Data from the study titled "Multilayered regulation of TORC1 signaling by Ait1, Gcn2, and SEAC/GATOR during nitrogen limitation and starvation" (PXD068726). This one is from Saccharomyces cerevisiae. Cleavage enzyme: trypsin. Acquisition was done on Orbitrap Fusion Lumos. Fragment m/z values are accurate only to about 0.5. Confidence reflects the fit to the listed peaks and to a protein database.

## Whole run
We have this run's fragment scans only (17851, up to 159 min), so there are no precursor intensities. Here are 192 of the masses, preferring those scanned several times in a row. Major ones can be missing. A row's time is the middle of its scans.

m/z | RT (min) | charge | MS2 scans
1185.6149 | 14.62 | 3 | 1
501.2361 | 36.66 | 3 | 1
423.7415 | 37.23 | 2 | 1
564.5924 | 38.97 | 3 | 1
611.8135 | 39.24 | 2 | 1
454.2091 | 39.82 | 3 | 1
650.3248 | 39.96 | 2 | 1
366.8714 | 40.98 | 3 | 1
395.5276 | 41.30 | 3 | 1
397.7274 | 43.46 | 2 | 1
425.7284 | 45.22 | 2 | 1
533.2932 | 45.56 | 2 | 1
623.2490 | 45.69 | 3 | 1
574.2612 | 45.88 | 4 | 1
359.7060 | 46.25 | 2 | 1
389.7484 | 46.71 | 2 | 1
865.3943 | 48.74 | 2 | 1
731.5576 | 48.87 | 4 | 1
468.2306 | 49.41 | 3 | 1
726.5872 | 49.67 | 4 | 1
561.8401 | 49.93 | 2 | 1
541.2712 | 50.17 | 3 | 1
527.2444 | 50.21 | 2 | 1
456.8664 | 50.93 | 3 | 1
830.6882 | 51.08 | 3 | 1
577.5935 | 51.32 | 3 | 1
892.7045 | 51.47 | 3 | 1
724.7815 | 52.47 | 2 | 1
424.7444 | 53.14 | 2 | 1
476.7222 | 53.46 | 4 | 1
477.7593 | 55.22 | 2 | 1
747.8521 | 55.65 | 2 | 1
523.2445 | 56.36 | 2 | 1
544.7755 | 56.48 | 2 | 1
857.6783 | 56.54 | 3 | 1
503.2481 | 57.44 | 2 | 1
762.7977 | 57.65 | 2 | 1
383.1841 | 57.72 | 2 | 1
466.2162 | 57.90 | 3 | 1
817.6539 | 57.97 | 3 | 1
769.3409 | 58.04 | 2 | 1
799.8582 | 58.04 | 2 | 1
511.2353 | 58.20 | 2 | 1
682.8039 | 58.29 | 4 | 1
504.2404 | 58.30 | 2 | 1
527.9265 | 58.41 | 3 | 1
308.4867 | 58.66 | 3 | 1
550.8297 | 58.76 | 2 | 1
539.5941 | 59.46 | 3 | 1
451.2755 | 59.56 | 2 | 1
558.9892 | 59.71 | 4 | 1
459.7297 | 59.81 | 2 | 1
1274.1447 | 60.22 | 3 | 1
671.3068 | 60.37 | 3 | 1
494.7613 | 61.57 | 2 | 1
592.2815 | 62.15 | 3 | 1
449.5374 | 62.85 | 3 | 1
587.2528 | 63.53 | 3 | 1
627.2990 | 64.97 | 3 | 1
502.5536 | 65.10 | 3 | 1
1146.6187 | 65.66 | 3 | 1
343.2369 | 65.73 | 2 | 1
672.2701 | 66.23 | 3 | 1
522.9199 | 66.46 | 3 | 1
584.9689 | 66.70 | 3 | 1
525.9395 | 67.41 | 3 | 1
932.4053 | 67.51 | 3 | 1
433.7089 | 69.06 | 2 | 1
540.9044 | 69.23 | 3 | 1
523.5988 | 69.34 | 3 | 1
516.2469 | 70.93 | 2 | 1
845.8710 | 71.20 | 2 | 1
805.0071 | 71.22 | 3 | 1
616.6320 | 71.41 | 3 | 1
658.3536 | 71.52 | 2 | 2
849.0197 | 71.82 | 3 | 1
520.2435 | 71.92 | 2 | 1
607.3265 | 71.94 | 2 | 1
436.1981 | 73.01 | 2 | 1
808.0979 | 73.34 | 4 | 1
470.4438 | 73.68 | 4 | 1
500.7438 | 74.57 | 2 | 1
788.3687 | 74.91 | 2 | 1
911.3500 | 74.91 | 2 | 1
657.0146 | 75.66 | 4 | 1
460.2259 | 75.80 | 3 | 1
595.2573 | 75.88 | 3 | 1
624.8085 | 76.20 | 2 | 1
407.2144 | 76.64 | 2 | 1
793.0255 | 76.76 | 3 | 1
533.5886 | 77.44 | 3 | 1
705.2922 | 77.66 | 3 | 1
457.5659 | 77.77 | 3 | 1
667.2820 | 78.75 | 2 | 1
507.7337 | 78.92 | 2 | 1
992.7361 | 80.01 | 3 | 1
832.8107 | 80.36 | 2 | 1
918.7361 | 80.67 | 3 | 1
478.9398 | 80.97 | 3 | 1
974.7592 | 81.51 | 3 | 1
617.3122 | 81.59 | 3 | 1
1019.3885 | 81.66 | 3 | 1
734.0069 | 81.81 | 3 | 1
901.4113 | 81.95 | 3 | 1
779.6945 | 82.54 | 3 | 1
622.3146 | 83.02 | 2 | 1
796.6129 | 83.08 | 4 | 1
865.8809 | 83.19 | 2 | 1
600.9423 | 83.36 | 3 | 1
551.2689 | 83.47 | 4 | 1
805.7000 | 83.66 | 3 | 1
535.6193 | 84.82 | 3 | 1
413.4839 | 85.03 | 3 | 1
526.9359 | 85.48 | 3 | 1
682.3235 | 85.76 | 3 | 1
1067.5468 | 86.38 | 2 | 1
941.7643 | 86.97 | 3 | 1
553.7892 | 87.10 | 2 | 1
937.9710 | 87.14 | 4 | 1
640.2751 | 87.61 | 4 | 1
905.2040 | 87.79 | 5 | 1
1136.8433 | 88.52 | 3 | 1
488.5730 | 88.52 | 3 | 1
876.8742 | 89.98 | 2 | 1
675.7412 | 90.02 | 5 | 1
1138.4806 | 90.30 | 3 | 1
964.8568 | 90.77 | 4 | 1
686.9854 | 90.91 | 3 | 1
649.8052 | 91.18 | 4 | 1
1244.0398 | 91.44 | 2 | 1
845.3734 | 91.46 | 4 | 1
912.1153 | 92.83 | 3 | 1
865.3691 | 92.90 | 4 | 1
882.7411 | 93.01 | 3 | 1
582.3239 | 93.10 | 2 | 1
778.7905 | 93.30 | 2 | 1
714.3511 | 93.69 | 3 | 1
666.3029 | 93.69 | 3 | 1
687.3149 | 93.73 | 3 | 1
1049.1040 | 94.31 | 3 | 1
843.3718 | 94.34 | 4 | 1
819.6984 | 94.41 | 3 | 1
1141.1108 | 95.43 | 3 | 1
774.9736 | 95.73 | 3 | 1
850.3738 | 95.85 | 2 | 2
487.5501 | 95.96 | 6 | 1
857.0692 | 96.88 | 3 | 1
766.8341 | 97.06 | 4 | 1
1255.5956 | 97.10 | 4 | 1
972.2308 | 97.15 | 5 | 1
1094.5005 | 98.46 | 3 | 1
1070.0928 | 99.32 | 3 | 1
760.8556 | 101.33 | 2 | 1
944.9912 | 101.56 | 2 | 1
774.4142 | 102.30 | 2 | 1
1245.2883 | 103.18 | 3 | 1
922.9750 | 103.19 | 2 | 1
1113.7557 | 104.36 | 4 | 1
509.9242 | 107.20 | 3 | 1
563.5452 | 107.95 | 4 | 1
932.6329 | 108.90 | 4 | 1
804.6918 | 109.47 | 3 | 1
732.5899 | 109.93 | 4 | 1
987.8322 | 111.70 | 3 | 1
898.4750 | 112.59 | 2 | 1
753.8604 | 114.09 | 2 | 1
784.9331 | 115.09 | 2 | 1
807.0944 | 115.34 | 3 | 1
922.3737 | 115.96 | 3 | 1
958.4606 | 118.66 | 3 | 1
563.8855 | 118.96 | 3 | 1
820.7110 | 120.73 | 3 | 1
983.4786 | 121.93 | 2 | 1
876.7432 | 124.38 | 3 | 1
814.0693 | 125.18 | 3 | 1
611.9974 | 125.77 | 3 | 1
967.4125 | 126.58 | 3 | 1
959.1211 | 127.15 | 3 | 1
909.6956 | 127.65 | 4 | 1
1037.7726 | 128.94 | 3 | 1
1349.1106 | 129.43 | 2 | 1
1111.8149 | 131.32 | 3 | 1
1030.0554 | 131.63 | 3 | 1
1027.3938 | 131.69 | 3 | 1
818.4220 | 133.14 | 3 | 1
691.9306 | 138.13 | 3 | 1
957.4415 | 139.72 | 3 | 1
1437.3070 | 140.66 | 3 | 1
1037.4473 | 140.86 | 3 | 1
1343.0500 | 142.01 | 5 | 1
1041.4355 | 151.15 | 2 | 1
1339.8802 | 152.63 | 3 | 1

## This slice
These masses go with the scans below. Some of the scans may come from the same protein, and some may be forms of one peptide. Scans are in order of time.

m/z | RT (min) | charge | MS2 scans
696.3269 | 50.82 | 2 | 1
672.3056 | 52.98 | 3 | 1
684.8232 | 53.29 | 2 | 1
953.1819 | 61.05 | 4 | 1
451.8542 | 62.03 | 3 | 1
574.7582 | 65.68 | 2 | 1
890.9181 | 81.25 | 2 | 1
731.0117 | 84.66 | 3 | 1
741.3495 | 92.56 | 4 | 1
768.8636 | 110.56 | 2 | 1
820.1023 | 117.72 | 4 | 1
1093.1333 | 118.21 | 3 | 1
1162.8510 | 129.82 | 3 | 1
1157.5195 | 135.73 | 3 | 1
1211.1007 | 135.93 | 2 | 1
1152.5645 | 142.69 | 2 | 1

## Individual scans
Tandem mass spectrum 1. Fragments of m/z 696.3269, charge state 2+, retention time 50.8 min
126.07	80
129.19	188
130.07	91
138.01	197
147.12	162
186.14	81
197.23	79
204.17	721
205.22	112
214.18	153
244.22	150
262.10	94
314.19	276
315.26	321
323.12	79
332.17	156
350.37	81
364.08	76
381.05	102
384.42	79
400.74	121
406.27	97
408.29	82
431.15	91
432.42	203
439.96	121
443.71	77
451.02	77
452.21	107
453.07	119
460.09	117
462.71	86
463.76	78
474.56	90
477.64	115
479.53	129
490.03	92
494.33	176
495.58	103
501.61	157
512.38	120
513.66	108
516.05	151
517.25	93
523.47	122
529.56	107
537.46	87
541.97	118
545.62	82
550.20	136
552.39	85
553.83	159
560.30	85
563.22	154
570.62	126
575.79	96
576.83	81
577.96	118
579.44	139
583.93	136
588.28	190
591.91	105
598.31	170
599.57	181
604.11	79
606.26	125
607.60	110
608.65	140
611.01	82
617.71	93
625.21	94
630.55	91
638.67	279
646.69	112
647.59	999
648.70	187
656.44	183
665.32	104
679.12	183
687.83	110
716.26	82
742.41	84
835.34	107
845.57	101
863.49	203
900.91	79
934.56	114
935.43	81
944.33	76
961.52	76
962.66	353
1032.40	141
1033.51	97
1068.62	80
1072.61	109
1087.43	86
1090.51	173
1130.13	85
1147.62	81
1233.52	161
Candidate: SRSQSTS[Phospho]FVQGK (prob. 45%); SRSQS[Phospho]TSFVQGK (prob. 20%); SRS[Phospho]QSTSFVQGK (prob. 15%); SRSQST[Phospho]SFVQGK (prob. 10%)
Protein: Arf guanine nucleotide exchange factor SYT1 (SYT1, Q06836)
Annotation (top candidate): 147.12 = y1+; 204.17 = y2+; 332.17 = y3+; 244.22 = b2+; 961.52 = b8+; 129.19 = y1-H2O+; 186.14 = y2-H2O+; 560.30 = y5-H2O+; 835.34 = y8-H3PO4+; 604.11 = y11-H3PO4++; 716.26 = b7-H3PO4+; 863.49 = b8-H3PO4+; 944.33 = b8-NH3+; 962.66 = b9-H3PO4+; 1090.51 = b10-H3PO4+; 1147.62 = b11-H3PO4+; 314.19 = b3-NH3+ or y3-H2O+; 315.26 = y3-NH3+ or b6-H2O++; 431.15 = y4+ or a4+; 647.59 = prec-H3PO4++

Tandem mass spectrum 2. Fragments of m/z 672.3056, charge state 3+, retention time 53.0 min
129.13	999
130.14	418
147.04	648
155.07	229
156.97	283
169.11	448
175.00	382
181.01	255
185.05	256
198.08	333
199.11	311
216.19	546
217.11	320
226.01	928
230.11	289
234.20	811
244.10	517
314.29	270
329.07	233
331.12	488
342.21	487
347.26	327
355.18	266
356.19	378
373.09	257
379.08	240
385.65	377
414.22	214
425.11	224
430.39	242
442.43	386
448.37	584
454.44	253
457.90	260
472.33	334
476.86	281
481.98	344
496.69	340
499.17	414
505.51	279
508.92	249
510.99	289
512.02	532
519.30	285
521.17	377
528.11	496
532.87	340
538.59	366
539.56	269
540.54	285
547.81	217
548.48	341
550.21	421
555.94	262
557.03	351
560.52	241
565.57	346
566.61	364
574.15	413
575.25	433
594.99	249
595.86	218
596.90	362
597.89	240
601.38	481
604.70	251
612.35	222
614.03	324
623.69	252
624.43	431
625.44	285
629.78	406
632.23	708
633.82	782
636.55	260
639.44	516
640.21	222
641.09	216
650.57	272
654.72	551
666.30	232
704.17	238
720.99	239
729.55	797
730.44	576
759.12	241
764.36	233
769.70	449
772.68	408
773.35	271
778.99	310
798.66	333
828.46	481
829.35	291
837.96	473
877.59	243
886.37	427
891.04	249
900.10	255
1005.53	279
Candidate: ENES[Phospho]PVKKEEDSDTLSK (prob. 40%); ENESPVKKEEDS[Phospho]DTLSK (prob. 40%); ENESPVKKEEDSDT[Phospho]LSK (prob. 15%)
Protein: Transcription initiation factor IIF subunit alpha (TFG1, P41895)
Annotation (top candidate): 147.04 = y1+; 234.20 = y2+; 347.26 = y3+; 448.37 = y4+; 548.48 = y14+++; 244.10 = b2+; 373.09 = b3+; 496.69 = b8++; 129.13 = y1-H2O+; 355.18 = b3-H2O+; 216.19 = a2+; 886.37 = y15++ or b16-H3PO4++

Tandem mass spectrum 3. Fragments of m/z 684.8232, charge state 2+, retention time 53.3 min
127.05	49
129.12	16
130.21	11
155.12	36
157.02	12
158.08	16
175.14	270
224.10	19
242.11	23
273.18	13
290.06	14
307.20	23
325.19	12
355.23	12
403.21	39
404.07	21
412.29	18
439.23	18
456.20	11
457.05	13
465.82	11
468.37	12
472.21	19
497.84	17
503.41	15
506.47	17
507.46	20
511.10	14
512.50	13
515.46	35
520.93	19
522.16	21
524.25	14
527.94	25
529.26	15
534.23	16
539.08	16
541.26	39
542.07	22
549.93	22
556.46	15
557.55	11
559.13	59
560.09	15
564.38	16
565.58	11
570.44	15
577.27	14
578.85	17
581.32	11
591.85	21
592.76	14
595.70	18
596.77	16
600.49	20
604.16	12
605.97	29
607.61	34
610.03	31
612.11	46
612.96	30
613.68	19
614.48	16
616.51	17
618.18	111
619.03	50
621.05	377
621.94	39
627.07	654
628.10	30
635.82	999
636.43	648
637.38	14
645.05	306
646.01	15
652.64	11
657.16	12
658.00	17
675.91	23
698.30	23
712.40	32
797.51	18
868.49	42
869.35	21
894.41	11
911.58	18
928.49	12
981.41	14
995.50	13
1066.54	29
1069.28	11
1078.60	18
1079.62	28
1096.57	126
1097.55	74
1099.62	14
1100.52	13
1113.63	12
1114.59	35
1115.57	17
Candidate: GPSTNVRSS[Phospho]LDR (prob. 65%); GPSTNVRS[Phospho]SLDR (prob. 35%)
Protein: Phospholipid-transporting ATPase DNF1 (DNF1, P32660)
Annotation (top candidate): 175.14 = y1+; 403.21 = y3+; 155.12 = b2+; 242.11 = b3+; 712.40 = b7+; 1079.62 = b10+; 515.46 = y9-H3PO4++; 868.49 = b9-H3PO4+; 1096.57 = b11-H3PO4+; 127.05 = a2+; 635.82 = prec-H3PO4++; 675.91 = prec-H2O++; 869.35 = b9-H3PO4+ isotope; 1097.55 = b11-H3PO4+ isotope

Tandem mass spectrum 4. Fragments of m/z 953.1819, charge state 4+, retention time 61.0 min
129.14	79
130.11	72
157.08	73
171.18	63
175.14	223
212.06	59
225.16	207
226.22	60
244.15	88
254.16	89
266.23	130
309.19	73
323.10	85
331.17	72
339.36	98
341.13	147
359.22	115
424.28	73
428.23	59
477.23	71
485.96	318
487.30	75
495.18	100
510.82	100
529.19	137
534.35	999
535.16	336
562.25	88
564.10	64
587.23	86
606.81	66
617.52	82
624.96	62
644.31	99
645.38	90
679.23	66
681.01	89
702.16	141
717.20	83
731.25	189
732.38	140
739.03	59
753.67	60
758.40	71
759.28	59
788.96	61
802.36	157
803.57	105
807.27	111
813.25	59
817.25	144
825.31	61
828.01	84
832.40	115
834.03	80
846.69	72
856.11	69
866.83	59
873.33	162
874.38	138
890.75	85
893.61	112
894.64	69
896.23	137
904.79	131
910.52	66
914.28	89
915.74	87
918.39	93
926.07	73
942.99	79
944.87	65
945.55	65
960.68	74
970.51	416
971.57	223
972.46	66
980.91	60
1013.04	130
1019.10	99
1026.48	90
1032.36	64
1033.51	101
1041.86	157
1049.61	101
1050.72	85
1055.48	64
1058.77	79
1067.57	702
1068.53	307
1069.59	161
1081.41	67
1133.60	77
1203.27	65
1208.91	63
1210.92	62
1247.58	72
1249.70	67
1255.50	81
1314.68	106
Candidate: unidentified

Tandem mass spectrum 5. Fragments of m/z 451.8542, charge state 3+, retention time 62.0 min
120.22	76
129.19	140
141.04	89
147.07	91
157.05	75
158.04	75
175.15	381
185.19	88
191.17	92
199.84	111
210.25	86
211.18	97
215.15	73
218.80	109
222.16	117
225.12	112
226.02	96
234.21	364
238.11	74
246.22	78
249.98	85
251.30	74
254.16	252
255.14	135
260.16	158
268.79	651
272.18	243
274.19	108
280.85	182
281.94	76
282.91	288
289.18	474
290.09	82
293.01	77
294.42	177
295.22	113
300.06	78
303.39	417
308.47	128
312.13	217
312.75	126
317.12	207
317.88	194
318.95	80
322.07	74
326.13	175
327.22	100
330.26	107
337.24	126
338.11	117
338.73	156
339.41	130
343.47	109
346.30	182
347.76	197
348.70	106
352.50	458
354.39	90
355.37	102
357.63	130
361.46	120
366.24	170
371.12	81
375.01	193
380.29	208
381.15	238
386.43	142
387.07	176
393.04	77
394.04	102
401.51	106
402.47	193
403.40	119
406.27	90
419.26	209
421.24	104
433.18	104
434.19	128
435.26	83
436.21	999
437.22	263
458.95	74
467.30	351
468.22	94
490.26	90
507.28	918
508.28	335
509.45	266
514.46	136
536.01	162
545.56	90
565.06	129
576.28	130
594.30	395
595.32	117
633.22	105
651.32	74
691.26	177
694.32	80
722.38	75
Candidate: S[Phospho]ATRS[Phospho]PSAFNR (prob. 85%); S[Phospho]AT[Phospho]RSPSAFNR (prob. 5%); SAT[Phospho]RS[Phospho]PSAFNR (prob. 5%)
Protein: Trehalose synthase complex regulatory subunit TSL1 (TSL1, P38427)
Annotation (top candidate): 175.15 = y1+; 289.18 = y2+; 436.21 = y3+; 507.28 = y4+; 594.30 = y5+; 346.30 = y6++; 157.05 = y1-H2O+; 158.04 = y1-NH3+; 272.18 = y2-NH3+; 490.26 = y4-NH3+; 458.95 = y8-H3PO4++; 141.04 = b2-H3PO4+; 322.07 = b3-H2O+; 312.13 = a3+; 437.22 = y3+ isotope; 508.28 = y4+ isotope; 595.32 = y5+ isotope

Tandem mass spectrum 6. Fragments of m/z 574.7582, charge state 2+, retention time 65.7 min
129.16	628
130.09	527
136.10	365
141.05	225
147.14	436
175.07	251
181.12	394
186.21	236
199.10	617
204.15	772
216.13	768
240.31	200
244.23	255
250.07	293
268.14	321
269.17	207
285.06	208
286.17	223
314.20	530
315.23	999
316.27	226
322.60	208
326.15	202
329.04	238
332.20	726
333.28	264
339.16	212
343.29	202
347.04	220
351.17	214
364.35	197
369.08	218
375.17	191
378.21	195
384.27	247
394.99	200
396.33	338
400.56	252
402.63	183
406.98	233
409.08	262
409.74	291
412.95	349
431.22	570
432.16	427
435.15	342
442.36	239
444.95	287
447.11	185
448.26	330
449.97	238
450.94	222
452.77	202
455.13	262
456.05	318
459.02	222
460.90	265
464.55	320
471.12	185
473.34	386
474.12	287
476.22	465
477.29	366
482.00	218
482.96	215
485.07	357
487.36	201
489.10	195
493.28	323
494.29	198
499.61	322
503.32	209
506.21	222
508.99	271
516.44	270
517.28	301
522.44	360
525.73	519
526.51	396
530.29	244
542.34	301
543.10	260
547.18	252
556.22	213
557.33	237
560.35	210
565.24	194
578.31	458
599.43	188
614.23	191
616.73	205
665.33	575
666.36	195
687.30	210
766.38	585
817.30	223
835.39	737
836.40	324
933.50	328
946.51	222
Candidate: SQS[Phospho]TSFVQGK (prob. 98%)
Protein: Arf guanine nucleotide exchange factor SYT1 (SYT1, Q06836)
Annotation: 147.14 = y1+; 204.15 = y2+; 332.20 = y3+; 431.22 = y4+; 578.31 = y5+; 665.33 = y6+; 766.38 = y7+; 933.50 = y8+; 216.13 = b2+; 817.30 = b7+; 314.20 = y3-H2O+; 835.39 = y8-H3PO4+; 199.10 = b2-NH3+; 285.06 = b3-H3PO4+; 525.73 = prec-H3PO4++; 666.36 = y6+ isotope; 836.40 = y8-H3PO4+ isotope

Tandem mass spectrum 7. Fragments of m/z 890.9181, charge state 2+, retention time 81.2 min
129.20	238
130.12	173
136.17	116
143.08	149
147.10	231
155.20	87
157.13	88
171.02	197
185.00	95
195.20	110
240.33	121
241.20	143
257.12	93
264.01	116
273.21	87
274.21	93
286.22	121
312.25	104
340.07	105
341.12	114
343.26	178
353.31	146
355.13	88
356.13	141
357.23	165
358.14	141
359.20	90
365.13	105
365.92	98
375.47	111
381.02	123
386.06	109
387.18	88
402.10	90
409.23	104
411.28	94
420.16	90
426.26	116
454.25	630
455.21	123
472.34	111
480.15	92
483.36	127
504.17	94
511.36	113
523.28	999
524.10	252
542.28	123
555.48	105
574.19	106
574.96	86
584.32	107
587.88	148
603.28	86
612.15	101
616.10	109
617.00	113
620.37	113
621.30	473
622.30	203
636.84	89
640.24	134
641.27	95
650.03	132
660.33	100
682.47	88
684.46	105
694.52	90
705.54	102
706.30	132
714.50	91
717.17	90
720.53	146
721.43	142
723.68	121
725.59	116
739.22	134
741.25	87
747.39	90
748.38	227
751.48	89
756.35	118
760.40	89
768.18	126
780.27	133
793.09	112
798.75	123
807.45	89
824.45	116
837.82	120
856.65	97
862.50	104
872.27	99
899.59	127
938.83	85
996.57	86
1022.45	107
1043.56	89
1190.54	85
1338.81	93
Candidate: AVDSSNNASNTVPS[Phospho]PIK (prob. 99%)
Protein: Transcription initiation factor IIF subunit alpha (TFG1, P41895)
Annotation: 147.10 = y1+; 357.23 = y3+; 621.30 = y5+; 1022.45 = y9+; 748.38 = y14++; 171.02 = b2+; 286.22 = b3+; 574.19 = b6+; 426.26 = y4-H3PO4+; 523.28 = y5-H3PO4+; 603.28 = y5-H2O+; 1190.54 = y11-NH3+; 355.13 = b4-H2O+; 143.08 = a2+; 660.33 = a7+; 524.10 = y5-H3PO4+ isotope

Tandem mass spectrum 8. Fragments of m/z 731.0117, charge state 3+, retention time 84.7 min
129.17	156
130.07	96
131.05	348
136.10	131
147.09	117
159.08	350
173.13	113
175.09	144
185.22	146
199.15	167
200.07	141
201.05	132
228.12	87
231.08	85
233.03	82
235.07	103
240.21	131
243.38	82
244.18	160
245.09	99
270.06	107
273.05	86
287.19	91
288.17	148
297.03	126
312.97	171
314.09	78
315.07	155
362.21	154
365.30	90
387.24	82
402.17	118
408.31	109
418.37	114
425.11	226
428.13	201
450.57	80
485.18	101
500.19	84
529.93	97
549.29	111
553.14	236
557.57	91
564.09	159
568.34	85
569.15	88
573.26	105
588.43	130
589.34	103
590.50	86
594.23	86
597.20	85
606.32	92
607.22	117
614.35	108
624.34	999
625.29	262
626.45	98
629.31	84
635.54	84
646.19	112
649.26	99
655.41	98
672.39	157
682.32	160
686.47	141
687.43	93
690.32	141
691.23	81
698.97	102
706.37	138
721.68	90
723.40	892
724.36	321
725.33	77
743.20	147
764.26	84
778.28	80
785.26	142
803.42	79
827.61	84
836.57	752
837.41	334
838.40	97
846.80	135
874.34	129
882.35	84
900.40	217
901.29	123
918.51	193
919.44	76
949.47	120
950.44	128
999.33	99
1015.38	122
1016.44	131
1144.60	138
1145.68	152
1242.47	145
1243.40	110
Candidate: SANEKGS[Phospho]EDDEILVAQHLR (prob. 98%)
Protein: Arf guanine nucleotide exchange factor SYT1 (SYT1, Q06836)
Annotation: 175.09 = y1+; 288.17 = y2+; 425.11 = y3+; 624.34 = y5+; 723.40 = y6+; 836.57 = y7+; 949.47 = y8+; 159.08 = b2+; 273.05 = b3+; 402.17 = b4+; 1242.47 = b11+; 606.32 = y5-H2O+; 706.37 = y6-NH3+; 450.57 = b9-H3PO4++; 1015.38 = b10-H3PO4+; 131.05 = a2+; 625.29 = y5+ isotope; 724.36 = y6+ isotope; 837.41 = y7+ isotope; 1243.40 = b11+ isotope

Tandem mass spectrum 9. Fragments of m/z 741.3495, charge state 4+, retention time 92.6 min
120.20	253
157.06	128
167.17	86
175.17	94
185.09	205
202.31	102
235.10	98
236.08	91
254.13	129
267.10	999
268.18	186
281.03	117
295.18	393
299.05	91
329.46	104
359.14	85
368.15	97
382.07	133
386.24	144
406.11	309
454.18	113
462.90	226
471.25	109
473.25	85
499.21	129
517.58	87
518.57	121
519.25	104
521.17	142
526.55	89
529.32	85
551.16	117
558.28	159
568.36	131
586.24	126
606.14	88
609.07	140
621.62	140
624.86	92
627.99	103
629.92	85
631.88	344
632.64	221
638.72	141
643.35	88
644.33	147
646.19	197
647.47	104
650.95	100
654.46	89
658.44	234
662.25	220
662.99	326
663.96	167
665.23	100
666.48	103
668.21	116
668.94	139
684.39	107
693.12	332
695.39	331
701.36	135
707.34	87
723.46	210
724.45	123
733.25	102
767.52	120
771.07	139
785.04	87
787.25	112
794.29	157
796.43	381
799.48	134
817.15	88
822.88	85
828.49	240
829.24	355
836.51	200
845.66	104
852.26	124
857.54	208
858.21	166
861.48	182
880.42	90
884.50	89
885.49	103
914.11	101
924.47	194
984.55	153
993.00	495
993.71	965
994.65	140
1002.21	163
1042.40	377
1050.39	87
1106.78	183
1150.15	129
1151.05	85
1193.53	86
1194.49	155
Candidate: FFSPSSNIPTDRIAS[Phospho]PIQHEHDSGSR (prob. 98%)
Protein: Trehalose synthase complex regulatory subunit TSL1 (TSL1, P38427)
Annotation: 175.17 = y1+; 406.11 = y4+; 521.17 = y5+; 658.44 = y6+; 787.25 = y7+; 924.47 = y8+; 631.88 = y11++; 885.49 = y15++; 993.71 = y17++; 662.99 = y17+++; 1042.40 = y18++; 695.39 = y18+++; 295.18 = b2+; 382.07 = b3+; 880.42 = b8+; 1193.53 = b11+; 796.43 = y22-H3PO4+++; 267.10 = a2+; 767.52 = b7+ or b14++; 120.20 = imm(F)

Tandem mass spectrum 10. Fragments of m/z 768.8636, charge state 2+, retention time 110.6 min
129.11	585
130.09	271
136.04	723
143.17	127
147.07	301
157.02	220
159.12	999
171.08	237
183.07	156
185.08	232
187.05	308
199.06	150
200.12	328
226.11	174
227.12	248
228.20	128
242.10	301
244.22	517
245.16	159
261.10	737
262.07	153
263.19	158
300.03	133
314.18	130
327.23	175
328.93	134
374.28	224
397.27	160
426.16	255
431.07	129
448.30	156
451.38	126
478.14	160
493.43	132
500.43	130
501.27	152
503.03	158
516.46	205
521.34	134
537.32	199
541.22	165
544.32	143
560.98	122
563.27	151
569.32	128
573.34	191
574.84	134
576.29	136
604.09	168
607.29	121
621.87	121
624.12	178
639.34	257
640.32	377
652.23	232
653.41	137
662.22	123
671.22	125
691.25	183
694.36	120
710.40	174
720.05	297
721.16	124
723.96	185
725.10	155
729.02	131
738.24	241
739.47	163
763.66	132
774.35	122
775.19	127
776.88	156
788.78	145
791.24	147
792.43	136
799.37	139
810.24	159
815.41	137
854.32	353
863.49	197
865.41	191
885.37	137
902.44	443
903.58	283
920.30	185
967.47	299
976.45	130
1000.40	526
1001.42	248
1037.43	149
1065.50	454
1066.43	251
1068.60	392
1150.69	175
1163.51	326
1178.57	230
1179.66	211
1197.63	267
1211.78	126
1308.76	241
Candidate: SRT[Phospho]VDVFDYINK (prob. 65%); S[Phospho]RTVDVFDYINK (prob. 30%)
Protein: Arf guanine nucleotide exchange factor SYT1 (SYT1, Q06836)
Annotation (top candidate): 147.07 = y1+; 261.10 = y2+; 374.28 = y3+; 537.32 = y4+; 652.23 = y5+; 799.37 = y6+; 244.22 = b2+; 639.34 = b5+; 738.24 = b6+; 885.37 = b7+; 1000.40 = b8+; 1163.51 = b9+; 129.11 = y1-H2O+; 226.11 = b2-H2O+; 227.12 = b2-NH3+; 327.23 = b3-H3PO4+; 426.16 = b4-H3PO4+; 541.22 = b5-H3PO4+; 640.32 = b6-H3PO4+; 902.44 = b8-H3PO4+; 1065.50 = b9-H3PO4+; 1178.57 = b10-H3PO4+; 397.27 = a3+; 720.05 = prec-H3PO4++; 136.04 = imm(Y); 903.58 = b8-H3PO4+ isotope; 1001.42 = b8+ isotope; 1066.43 = b9-H3PO4+ isotope; 1179.66 = b10-H3PO4+ isotope

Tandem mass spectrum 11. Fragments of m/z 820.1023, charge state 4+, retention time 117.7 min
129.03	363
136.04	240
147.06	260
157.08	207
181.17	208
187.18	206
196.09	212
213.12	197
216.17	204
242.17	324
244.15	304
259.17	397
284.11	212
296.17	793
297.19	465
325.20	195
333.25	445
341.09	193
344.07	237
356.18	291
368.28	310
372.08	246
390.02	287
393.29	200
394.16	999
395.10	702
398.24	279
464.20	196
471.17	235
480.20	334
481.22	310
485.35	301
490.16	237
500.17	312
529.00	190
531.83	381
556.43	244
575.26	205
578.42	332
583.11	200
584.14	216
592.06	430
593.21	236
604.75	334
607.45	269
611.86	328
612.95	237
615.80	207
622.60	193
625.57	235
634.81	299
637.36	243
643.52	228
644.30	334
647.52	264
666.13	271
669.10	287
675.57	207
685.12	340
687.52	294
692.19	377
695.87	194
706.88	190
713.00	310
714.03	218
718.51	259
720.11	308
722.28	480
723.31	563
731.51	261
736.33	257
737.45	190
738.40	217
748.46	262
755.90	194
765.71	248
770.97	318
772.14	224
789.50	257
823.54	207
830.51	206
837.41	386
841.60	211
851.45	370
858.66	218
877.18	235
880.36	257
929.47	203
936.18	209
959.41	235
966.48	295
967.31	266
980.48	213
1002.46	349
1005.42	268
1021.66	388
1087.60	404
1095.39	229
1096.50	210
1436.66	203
Candidate: EMLQANAM[Oxidation]GLRDEEAPS[Phospho]ENEEDELFGEK (prob. 65%); EM[Oxidation]LQANAMGLRDEEAPS[Phospho]ENEEDELFGEK (prob. 25%)
Protein: Transcription initiation factor IIF subunit alpha (TFG1, P41895)
Annotation (top candidate): 147.06 = y1+; 333.25 = y3+; 480.20 = y4+; 722.28 = y6+; 837.41 = y7+; 1095.39 = y9+; 738.40 = b13++; 129.03 = y1-H2O+; 575.26 = y5-H2O+; 356.18 = b3-H2O+; 966.48 = y8+ or y16++

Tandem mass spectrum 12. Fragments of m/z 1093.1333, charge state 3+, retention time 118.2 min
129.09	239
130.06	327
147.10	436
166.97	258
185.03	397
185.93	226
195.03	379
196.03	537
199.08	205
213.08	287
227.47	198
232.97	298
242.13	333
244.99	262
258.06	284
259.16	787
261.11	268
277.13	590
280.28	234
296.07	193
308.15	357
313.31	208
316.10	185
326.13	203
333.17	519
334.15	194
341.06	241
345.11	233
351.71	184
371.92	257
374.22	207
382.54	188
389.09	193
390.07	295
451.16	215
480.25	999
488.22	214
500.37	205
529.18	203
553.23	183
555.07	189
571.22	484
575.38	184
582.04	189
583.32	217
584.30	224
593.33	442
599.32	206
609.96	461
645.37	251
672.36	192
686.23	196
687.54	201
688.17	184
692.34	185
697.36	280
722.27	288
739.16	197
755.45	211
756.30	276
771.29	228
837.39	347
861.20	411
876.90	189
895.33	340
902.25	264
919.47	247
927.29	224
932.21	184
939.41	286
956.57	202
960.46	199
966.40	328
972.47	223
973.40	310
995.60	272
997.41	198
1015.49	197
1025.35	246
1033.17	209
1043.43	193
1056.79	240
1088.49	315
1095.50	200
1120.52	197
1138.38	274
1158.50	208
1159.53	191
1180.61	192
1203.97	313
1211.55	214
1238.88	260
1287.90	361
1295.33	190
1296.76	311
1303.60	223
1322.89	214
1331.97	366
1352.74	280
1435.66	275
Candidate: EM[Oxidation]LQANAMGLRDEEAPS[Phospho]ENEEDELFGEK (prob. 98%)
Protein: Transcription initiation factor IIF subunit alpha (TFG1, P41895)
Annotation: 147.10 = y1+; 333.17 = y3+; 480.25 = y4+; 593.33 = y5+; 722.27 = y6+; 837.39 = y7+; 966.40 = y8+; 1095.50 = y9+; 1158.50 = y19++; 1287.90 = y22++; 277.13 = b2+; 390.07 = b3+; 129.09 = y1-H2O+; 316.10 = y3-NH3+; 571.22 = b5-H2O+; 686.23 = b6-NH3+; 756.30 = b7-H2O+; 259.16 = y2-NH3+ or b2-H2O+

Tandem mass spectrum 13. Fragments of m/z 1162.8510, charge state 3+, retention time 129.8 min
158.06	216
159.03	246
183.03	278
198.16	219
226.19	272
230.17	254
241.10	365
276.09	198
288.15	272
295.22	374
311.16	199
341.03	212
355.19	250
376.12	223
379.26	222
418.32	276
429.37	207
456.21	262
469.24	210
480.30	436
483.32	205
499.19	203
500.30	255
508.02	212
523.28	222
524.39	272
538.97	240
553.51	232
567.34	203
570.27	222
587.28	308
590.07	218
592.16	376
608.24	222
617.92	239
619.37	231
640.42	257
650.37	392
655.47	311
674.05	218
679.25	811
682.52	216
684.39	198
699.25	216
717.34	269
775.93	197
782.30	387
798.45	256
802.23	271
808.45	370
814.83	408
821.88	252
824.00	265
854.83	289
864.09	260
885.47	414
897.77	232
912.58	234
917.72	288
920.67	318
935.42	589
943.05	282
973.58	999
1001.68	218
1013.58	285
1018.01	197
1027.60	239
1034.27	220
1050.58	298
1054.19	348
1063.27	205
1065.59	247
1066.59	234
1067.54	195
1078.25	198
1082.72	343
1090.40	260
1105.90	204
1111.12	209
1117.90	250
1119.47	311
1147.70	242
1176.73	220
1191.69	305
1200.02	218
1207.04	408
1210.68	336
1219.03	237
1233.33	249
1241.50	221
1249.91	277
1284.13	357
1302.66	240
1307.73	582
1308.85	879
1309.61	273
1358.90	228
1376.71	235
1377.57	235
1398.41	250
Candidate: QET[Phospho]WM[Oxidation]TS[Phospho]PKETQDLLQSPQFQQAQTFGR (prob. 30%); QET[Phospho]WM[Oxidation]TSPKETQDLLQS[Phospho]PQFQQAQTFGR (prob. 20%); QETWM[Oxidation]TS[Phospho]PKETQDLLQS[Phospho]PQFQQAQTFGR (prob. 10%); QET[Phospho]WM[Oxidation]TSPKET[Phospho]QDLLQSPQFQQAQTFGR (prob. 5%)
Protein: Phospholipid-transporting ATPase DNF1 (DNF1, P32660), if the peptide is right
Annotation (top candidate): 379.26 = y3+; 480.30 = y4+; 679.25 = y6+; 935.42 = y8+; 1082.72 = y9+; 1210.68 = y10+; 1307.73 = y11+; 1065.59 = y9-NH3+; 1119.47 = b8-H2O+; 230.17 = a2+; 241.10 = b2-NH3+ or y4++; 608.24 = y5+ or b4-NH3+; 1090.40 = b17++ or b18-H3PO4++; 1376.71 = y12-H2O+ or b10-H2O+; 159.03 = imm(W)

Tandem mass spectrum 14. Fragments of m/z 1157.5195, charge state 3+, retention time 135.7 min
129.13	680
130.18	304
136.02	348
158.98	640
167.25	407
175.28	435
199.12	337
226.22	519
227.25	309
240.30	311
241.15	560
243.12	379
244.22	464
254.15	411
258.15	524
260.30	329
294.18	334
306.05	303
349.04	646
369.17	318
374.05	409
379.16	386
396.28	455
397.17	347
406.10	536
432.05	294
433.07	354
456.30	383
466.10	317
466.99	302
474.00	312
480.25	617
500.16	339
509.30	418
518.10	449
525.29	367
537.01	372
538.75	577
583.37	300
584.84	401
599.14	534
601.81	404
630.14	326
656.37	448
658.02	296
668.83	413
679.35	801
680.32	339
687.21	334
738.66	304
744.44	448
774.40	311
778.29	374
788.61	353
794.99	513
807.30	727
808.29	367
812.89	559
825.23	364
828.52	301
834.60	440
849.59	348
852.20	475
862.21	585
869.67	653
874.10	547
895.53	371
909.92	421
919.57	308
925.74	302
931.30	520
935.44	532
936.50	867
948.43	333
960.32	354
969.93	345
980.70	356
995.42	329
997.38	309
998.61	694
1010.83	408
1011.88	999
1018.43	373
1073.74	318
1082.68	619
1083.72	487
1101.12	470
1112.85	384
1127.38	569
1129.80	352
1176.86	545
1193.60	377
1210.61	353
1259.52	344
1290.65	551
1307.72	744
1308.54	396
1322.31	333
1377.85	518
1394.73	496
Candidate: QET[Phospho]WMTS[Phospho]PKETQDLLQSPQFQQAQTFGR (prob. 70%); QET[Phospho]WMT[Phospho]SPKETQDLLQSPQFQQAQTFGR (prob. 10%); QETWMT[Phospho]S[Phospho]PKETQDLLQSPQFQQAQTFGR (prob. 5%); QET[Phospho]WMTSPKET[Phospho]QDLLQSPQFQQAQTFGR (prob. 5%)
Protein: Phospholipid-transporting ATPase DNF1 (DNF1, P32660)
Annotation (top candidate): 379.16 = y3+; 480.25 = y4+; 679.35 = y6+; 807.30 = y7+; 935.44 = y8+; 1210.61 = y10+; 1394.73 = y12+; 258.15 = b2+; 1307.72 = y11+ or y22++; 158.98 = imm(W); 680.32 = y6+ isotope; 808.29 = y7+ isotope

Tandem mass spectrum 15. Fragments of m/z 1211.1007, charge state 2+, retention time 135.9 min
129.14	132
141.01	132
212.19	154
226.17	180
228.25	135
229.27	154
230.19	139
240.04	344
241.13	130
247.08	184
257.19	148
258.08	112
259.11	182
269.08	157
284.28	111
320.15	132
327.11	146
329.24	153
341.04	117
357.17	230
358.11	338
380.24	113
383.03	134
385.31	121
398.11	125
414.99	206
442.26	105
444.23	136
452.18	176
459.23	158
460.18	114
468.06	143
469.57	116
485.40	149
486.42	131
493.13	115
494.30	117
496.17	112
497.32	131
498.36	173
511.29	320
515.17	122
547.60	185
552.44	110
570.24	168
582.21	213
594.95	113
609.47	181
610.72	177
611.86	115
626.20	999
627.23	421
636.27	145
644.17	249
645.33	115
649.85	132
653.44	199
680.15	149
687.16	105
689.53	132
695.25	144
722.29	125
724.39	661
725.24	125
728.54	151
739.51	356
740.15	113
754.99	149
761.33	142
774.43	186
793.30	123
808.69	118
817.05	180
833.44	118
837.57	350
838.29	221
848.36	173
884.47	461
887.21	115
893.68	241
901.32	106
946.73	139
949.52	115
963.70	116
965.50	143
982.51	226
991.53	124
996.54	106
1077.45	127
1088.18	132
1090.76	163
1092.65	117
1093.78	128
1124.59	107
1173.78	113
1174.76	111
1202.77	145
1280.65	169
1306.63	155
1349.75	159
Candidate: ARTS[Phospho]LDLPGVTNAASLIGTQQNN (prob. 75%); ART[Phospho]SLDLPGVTNAASLIGTQQNN (prob. 20%)
Protein: Phospholipid-transporting ATPase DNF1 (DNF1, P32660)
Annotation (top candidate): 247.08 = y2+; 774.43 = y7+; 228.25 = b2+; 329.24 = b3+; 496.17 = b4+; 609.47 = b5+; 724.39 = b6+; 837.57 = b7+; 991.53 = b9+; 1090.76 = b10+; 357.17 = y3-H2O+; 511.29 = b5-H3PO4+; 626.20 = b6-H3PO4+; 739.51 = b7-H3PO4+; 893.68 = b9-H3PO4+; 1093.78 = b11-H3PO4+; 1349.75 = b14-H3PO4+; 627.23 = b6-H3PO4+ isotope; 725.24 = b6+ isotope

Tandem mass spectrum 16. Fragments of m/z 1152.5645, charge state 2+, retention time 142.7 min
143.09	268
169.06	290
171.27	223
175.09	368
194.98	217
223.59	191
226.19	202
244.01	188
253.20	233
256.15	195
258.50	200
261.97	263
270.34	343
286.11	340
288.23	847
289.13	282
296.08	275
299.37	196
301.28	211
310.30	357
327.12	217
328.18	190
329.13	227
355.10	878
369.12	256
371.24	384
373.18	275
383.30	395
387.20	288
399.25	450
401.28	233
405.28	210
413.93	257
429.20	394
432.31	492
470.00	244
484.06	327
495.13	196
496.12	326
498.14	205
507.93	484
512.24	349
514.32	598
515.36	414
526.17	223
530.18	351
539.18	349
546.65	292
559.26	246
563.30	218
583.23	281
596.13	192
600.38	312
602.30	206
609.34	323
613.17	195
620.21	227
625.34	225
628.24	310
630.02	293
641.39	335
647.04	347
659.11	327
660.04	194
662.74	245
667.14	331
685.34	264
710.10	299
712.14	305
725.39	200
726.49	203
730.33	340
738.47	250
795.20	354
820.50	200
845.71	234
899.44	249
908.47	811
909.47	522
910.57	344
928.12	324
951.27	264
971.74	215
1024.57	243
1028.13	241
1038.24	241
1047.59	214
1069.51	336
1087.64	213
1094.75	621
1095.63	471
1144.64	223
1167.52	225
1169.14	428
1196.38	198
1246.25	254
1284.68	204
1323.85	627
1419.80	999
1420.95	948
Candidate: ETGLEEQPEVADIS[Phospho]VLPEIR (prob. 99%)
Protein: Telomere length regulator protein RIF1 (RIF1, P29539)
Annotation: 175.09 = y1+; 514.32 = y4+; 726.49 = y6+; 401.28 = b4+; 530.18 = b5+; 659.11 = b6+; 908.47 = y8-H3PO4+; 1094.75 = y10-H3PO4+; 1419.80 = y13-H3PO4+; 383.30 = b4-H2O+; 512.24 = b5-H2O+; 641.39 = b6-H2O+; 373.18 = a4+; 288.23 = y2+ or b3+; 909.47 = y8-H3PO4+ isotope; 1095.63 = y10-H3PO4+ isotope; 1420.95 = y13-H3PO4+ isotope

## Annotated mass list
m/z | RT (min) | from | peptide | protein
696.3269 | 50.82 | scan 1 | SRSQSTS[Phospho]FVQGK (site uncertain) | SYT1
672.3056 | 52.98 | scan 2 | ENES[Phospho]PVKKEEDSDTLSK (site uncertain) | TFG1
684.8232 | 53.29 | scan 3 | GPSTNVRSS[Phospho]LDR (site uncertain) | DNF1
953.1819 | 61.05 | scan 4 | unknown | -
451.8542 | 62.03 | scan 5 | S[Phospho]ATRS[Phospho]PSAFNR (site uncertain) | TSL1
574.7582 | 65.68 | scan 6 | SQS[Phospho]TSFVQGK | SYT1
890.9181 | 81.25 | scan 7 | AVDSSNNASNTVPS[Phospho]PIK | TFG1
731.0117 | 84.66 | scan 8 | SANEKGS[Phospho]EDDEILVAQHLR | SYT1
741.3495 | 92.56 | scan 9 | FFSPSSNIPTDRIAS[Phospho]PIQHEHDSGSR | TSL1
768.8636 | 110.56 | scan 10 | SRT[Phospho]VDVFDYINK (site uncertain) | SYT1
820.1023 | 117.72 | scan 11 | EMLQANAM[Oxidation]GLRDEEAPS[Phospho]ENEEDELFGEK (site uncertain) | TFG1
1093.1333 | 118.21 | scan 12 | EM[Oxidation]LQANAMGLRDEEAPS[Phospho]ENEEDELFGEK | TFG1
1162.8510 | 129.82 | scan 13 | QET[Phospho]WM[Oxidation]TS[Phospho]PKETQDLLQSPQFQQAQTFGR (only a guess) | DNF1, if the peptide is right
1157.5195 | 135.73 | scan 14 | QET[Phospho]WMTS[Phospho]PKETQDLLQSPQFQQAQTFGR (site uncertain) | DNF1
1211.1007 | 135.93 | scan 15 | ARTS[Phospho]LDLPGVTNAASLIGTQQNN (site uncertain) | DNF1
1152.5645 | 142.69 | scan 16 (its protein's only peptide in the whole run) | ETGLEEQPEVADIS[Phospho]VLPEIR | RIF1 (rests on one peptide)

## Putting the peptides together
- Scans 1, 6, 8 and 10: 4 peptides of Arf guanine nucleotide exchange factor SYT1 (SYT1, Q06836). These scans cover residues 95-113, 275-286 and 352-363 of its 1226 residues.
- Scans 2, 7, 11 and 12: 3 peptides of Transcription initiation factor IIF subunit alpha (TFG1, P41895). These scans cover residues 499-526, 568-584 and 642-658 of its 735 residues.
- Scans 3, 14 and 15: 3 peptides of Phospholipid-transporting ATPase DNF1 (DNF1, P32660). These scans cover residues 1490-1529 and 1549-1571 of its 1571 residues. Scan 13 may belong here too.
- Scans 5 and 9: 2 peptides of Trehalose synthase complex regulatory subunit TSL1 (TSL1, P38427). These scans cover residues 73-83 and 133-158 of its 1098 residues.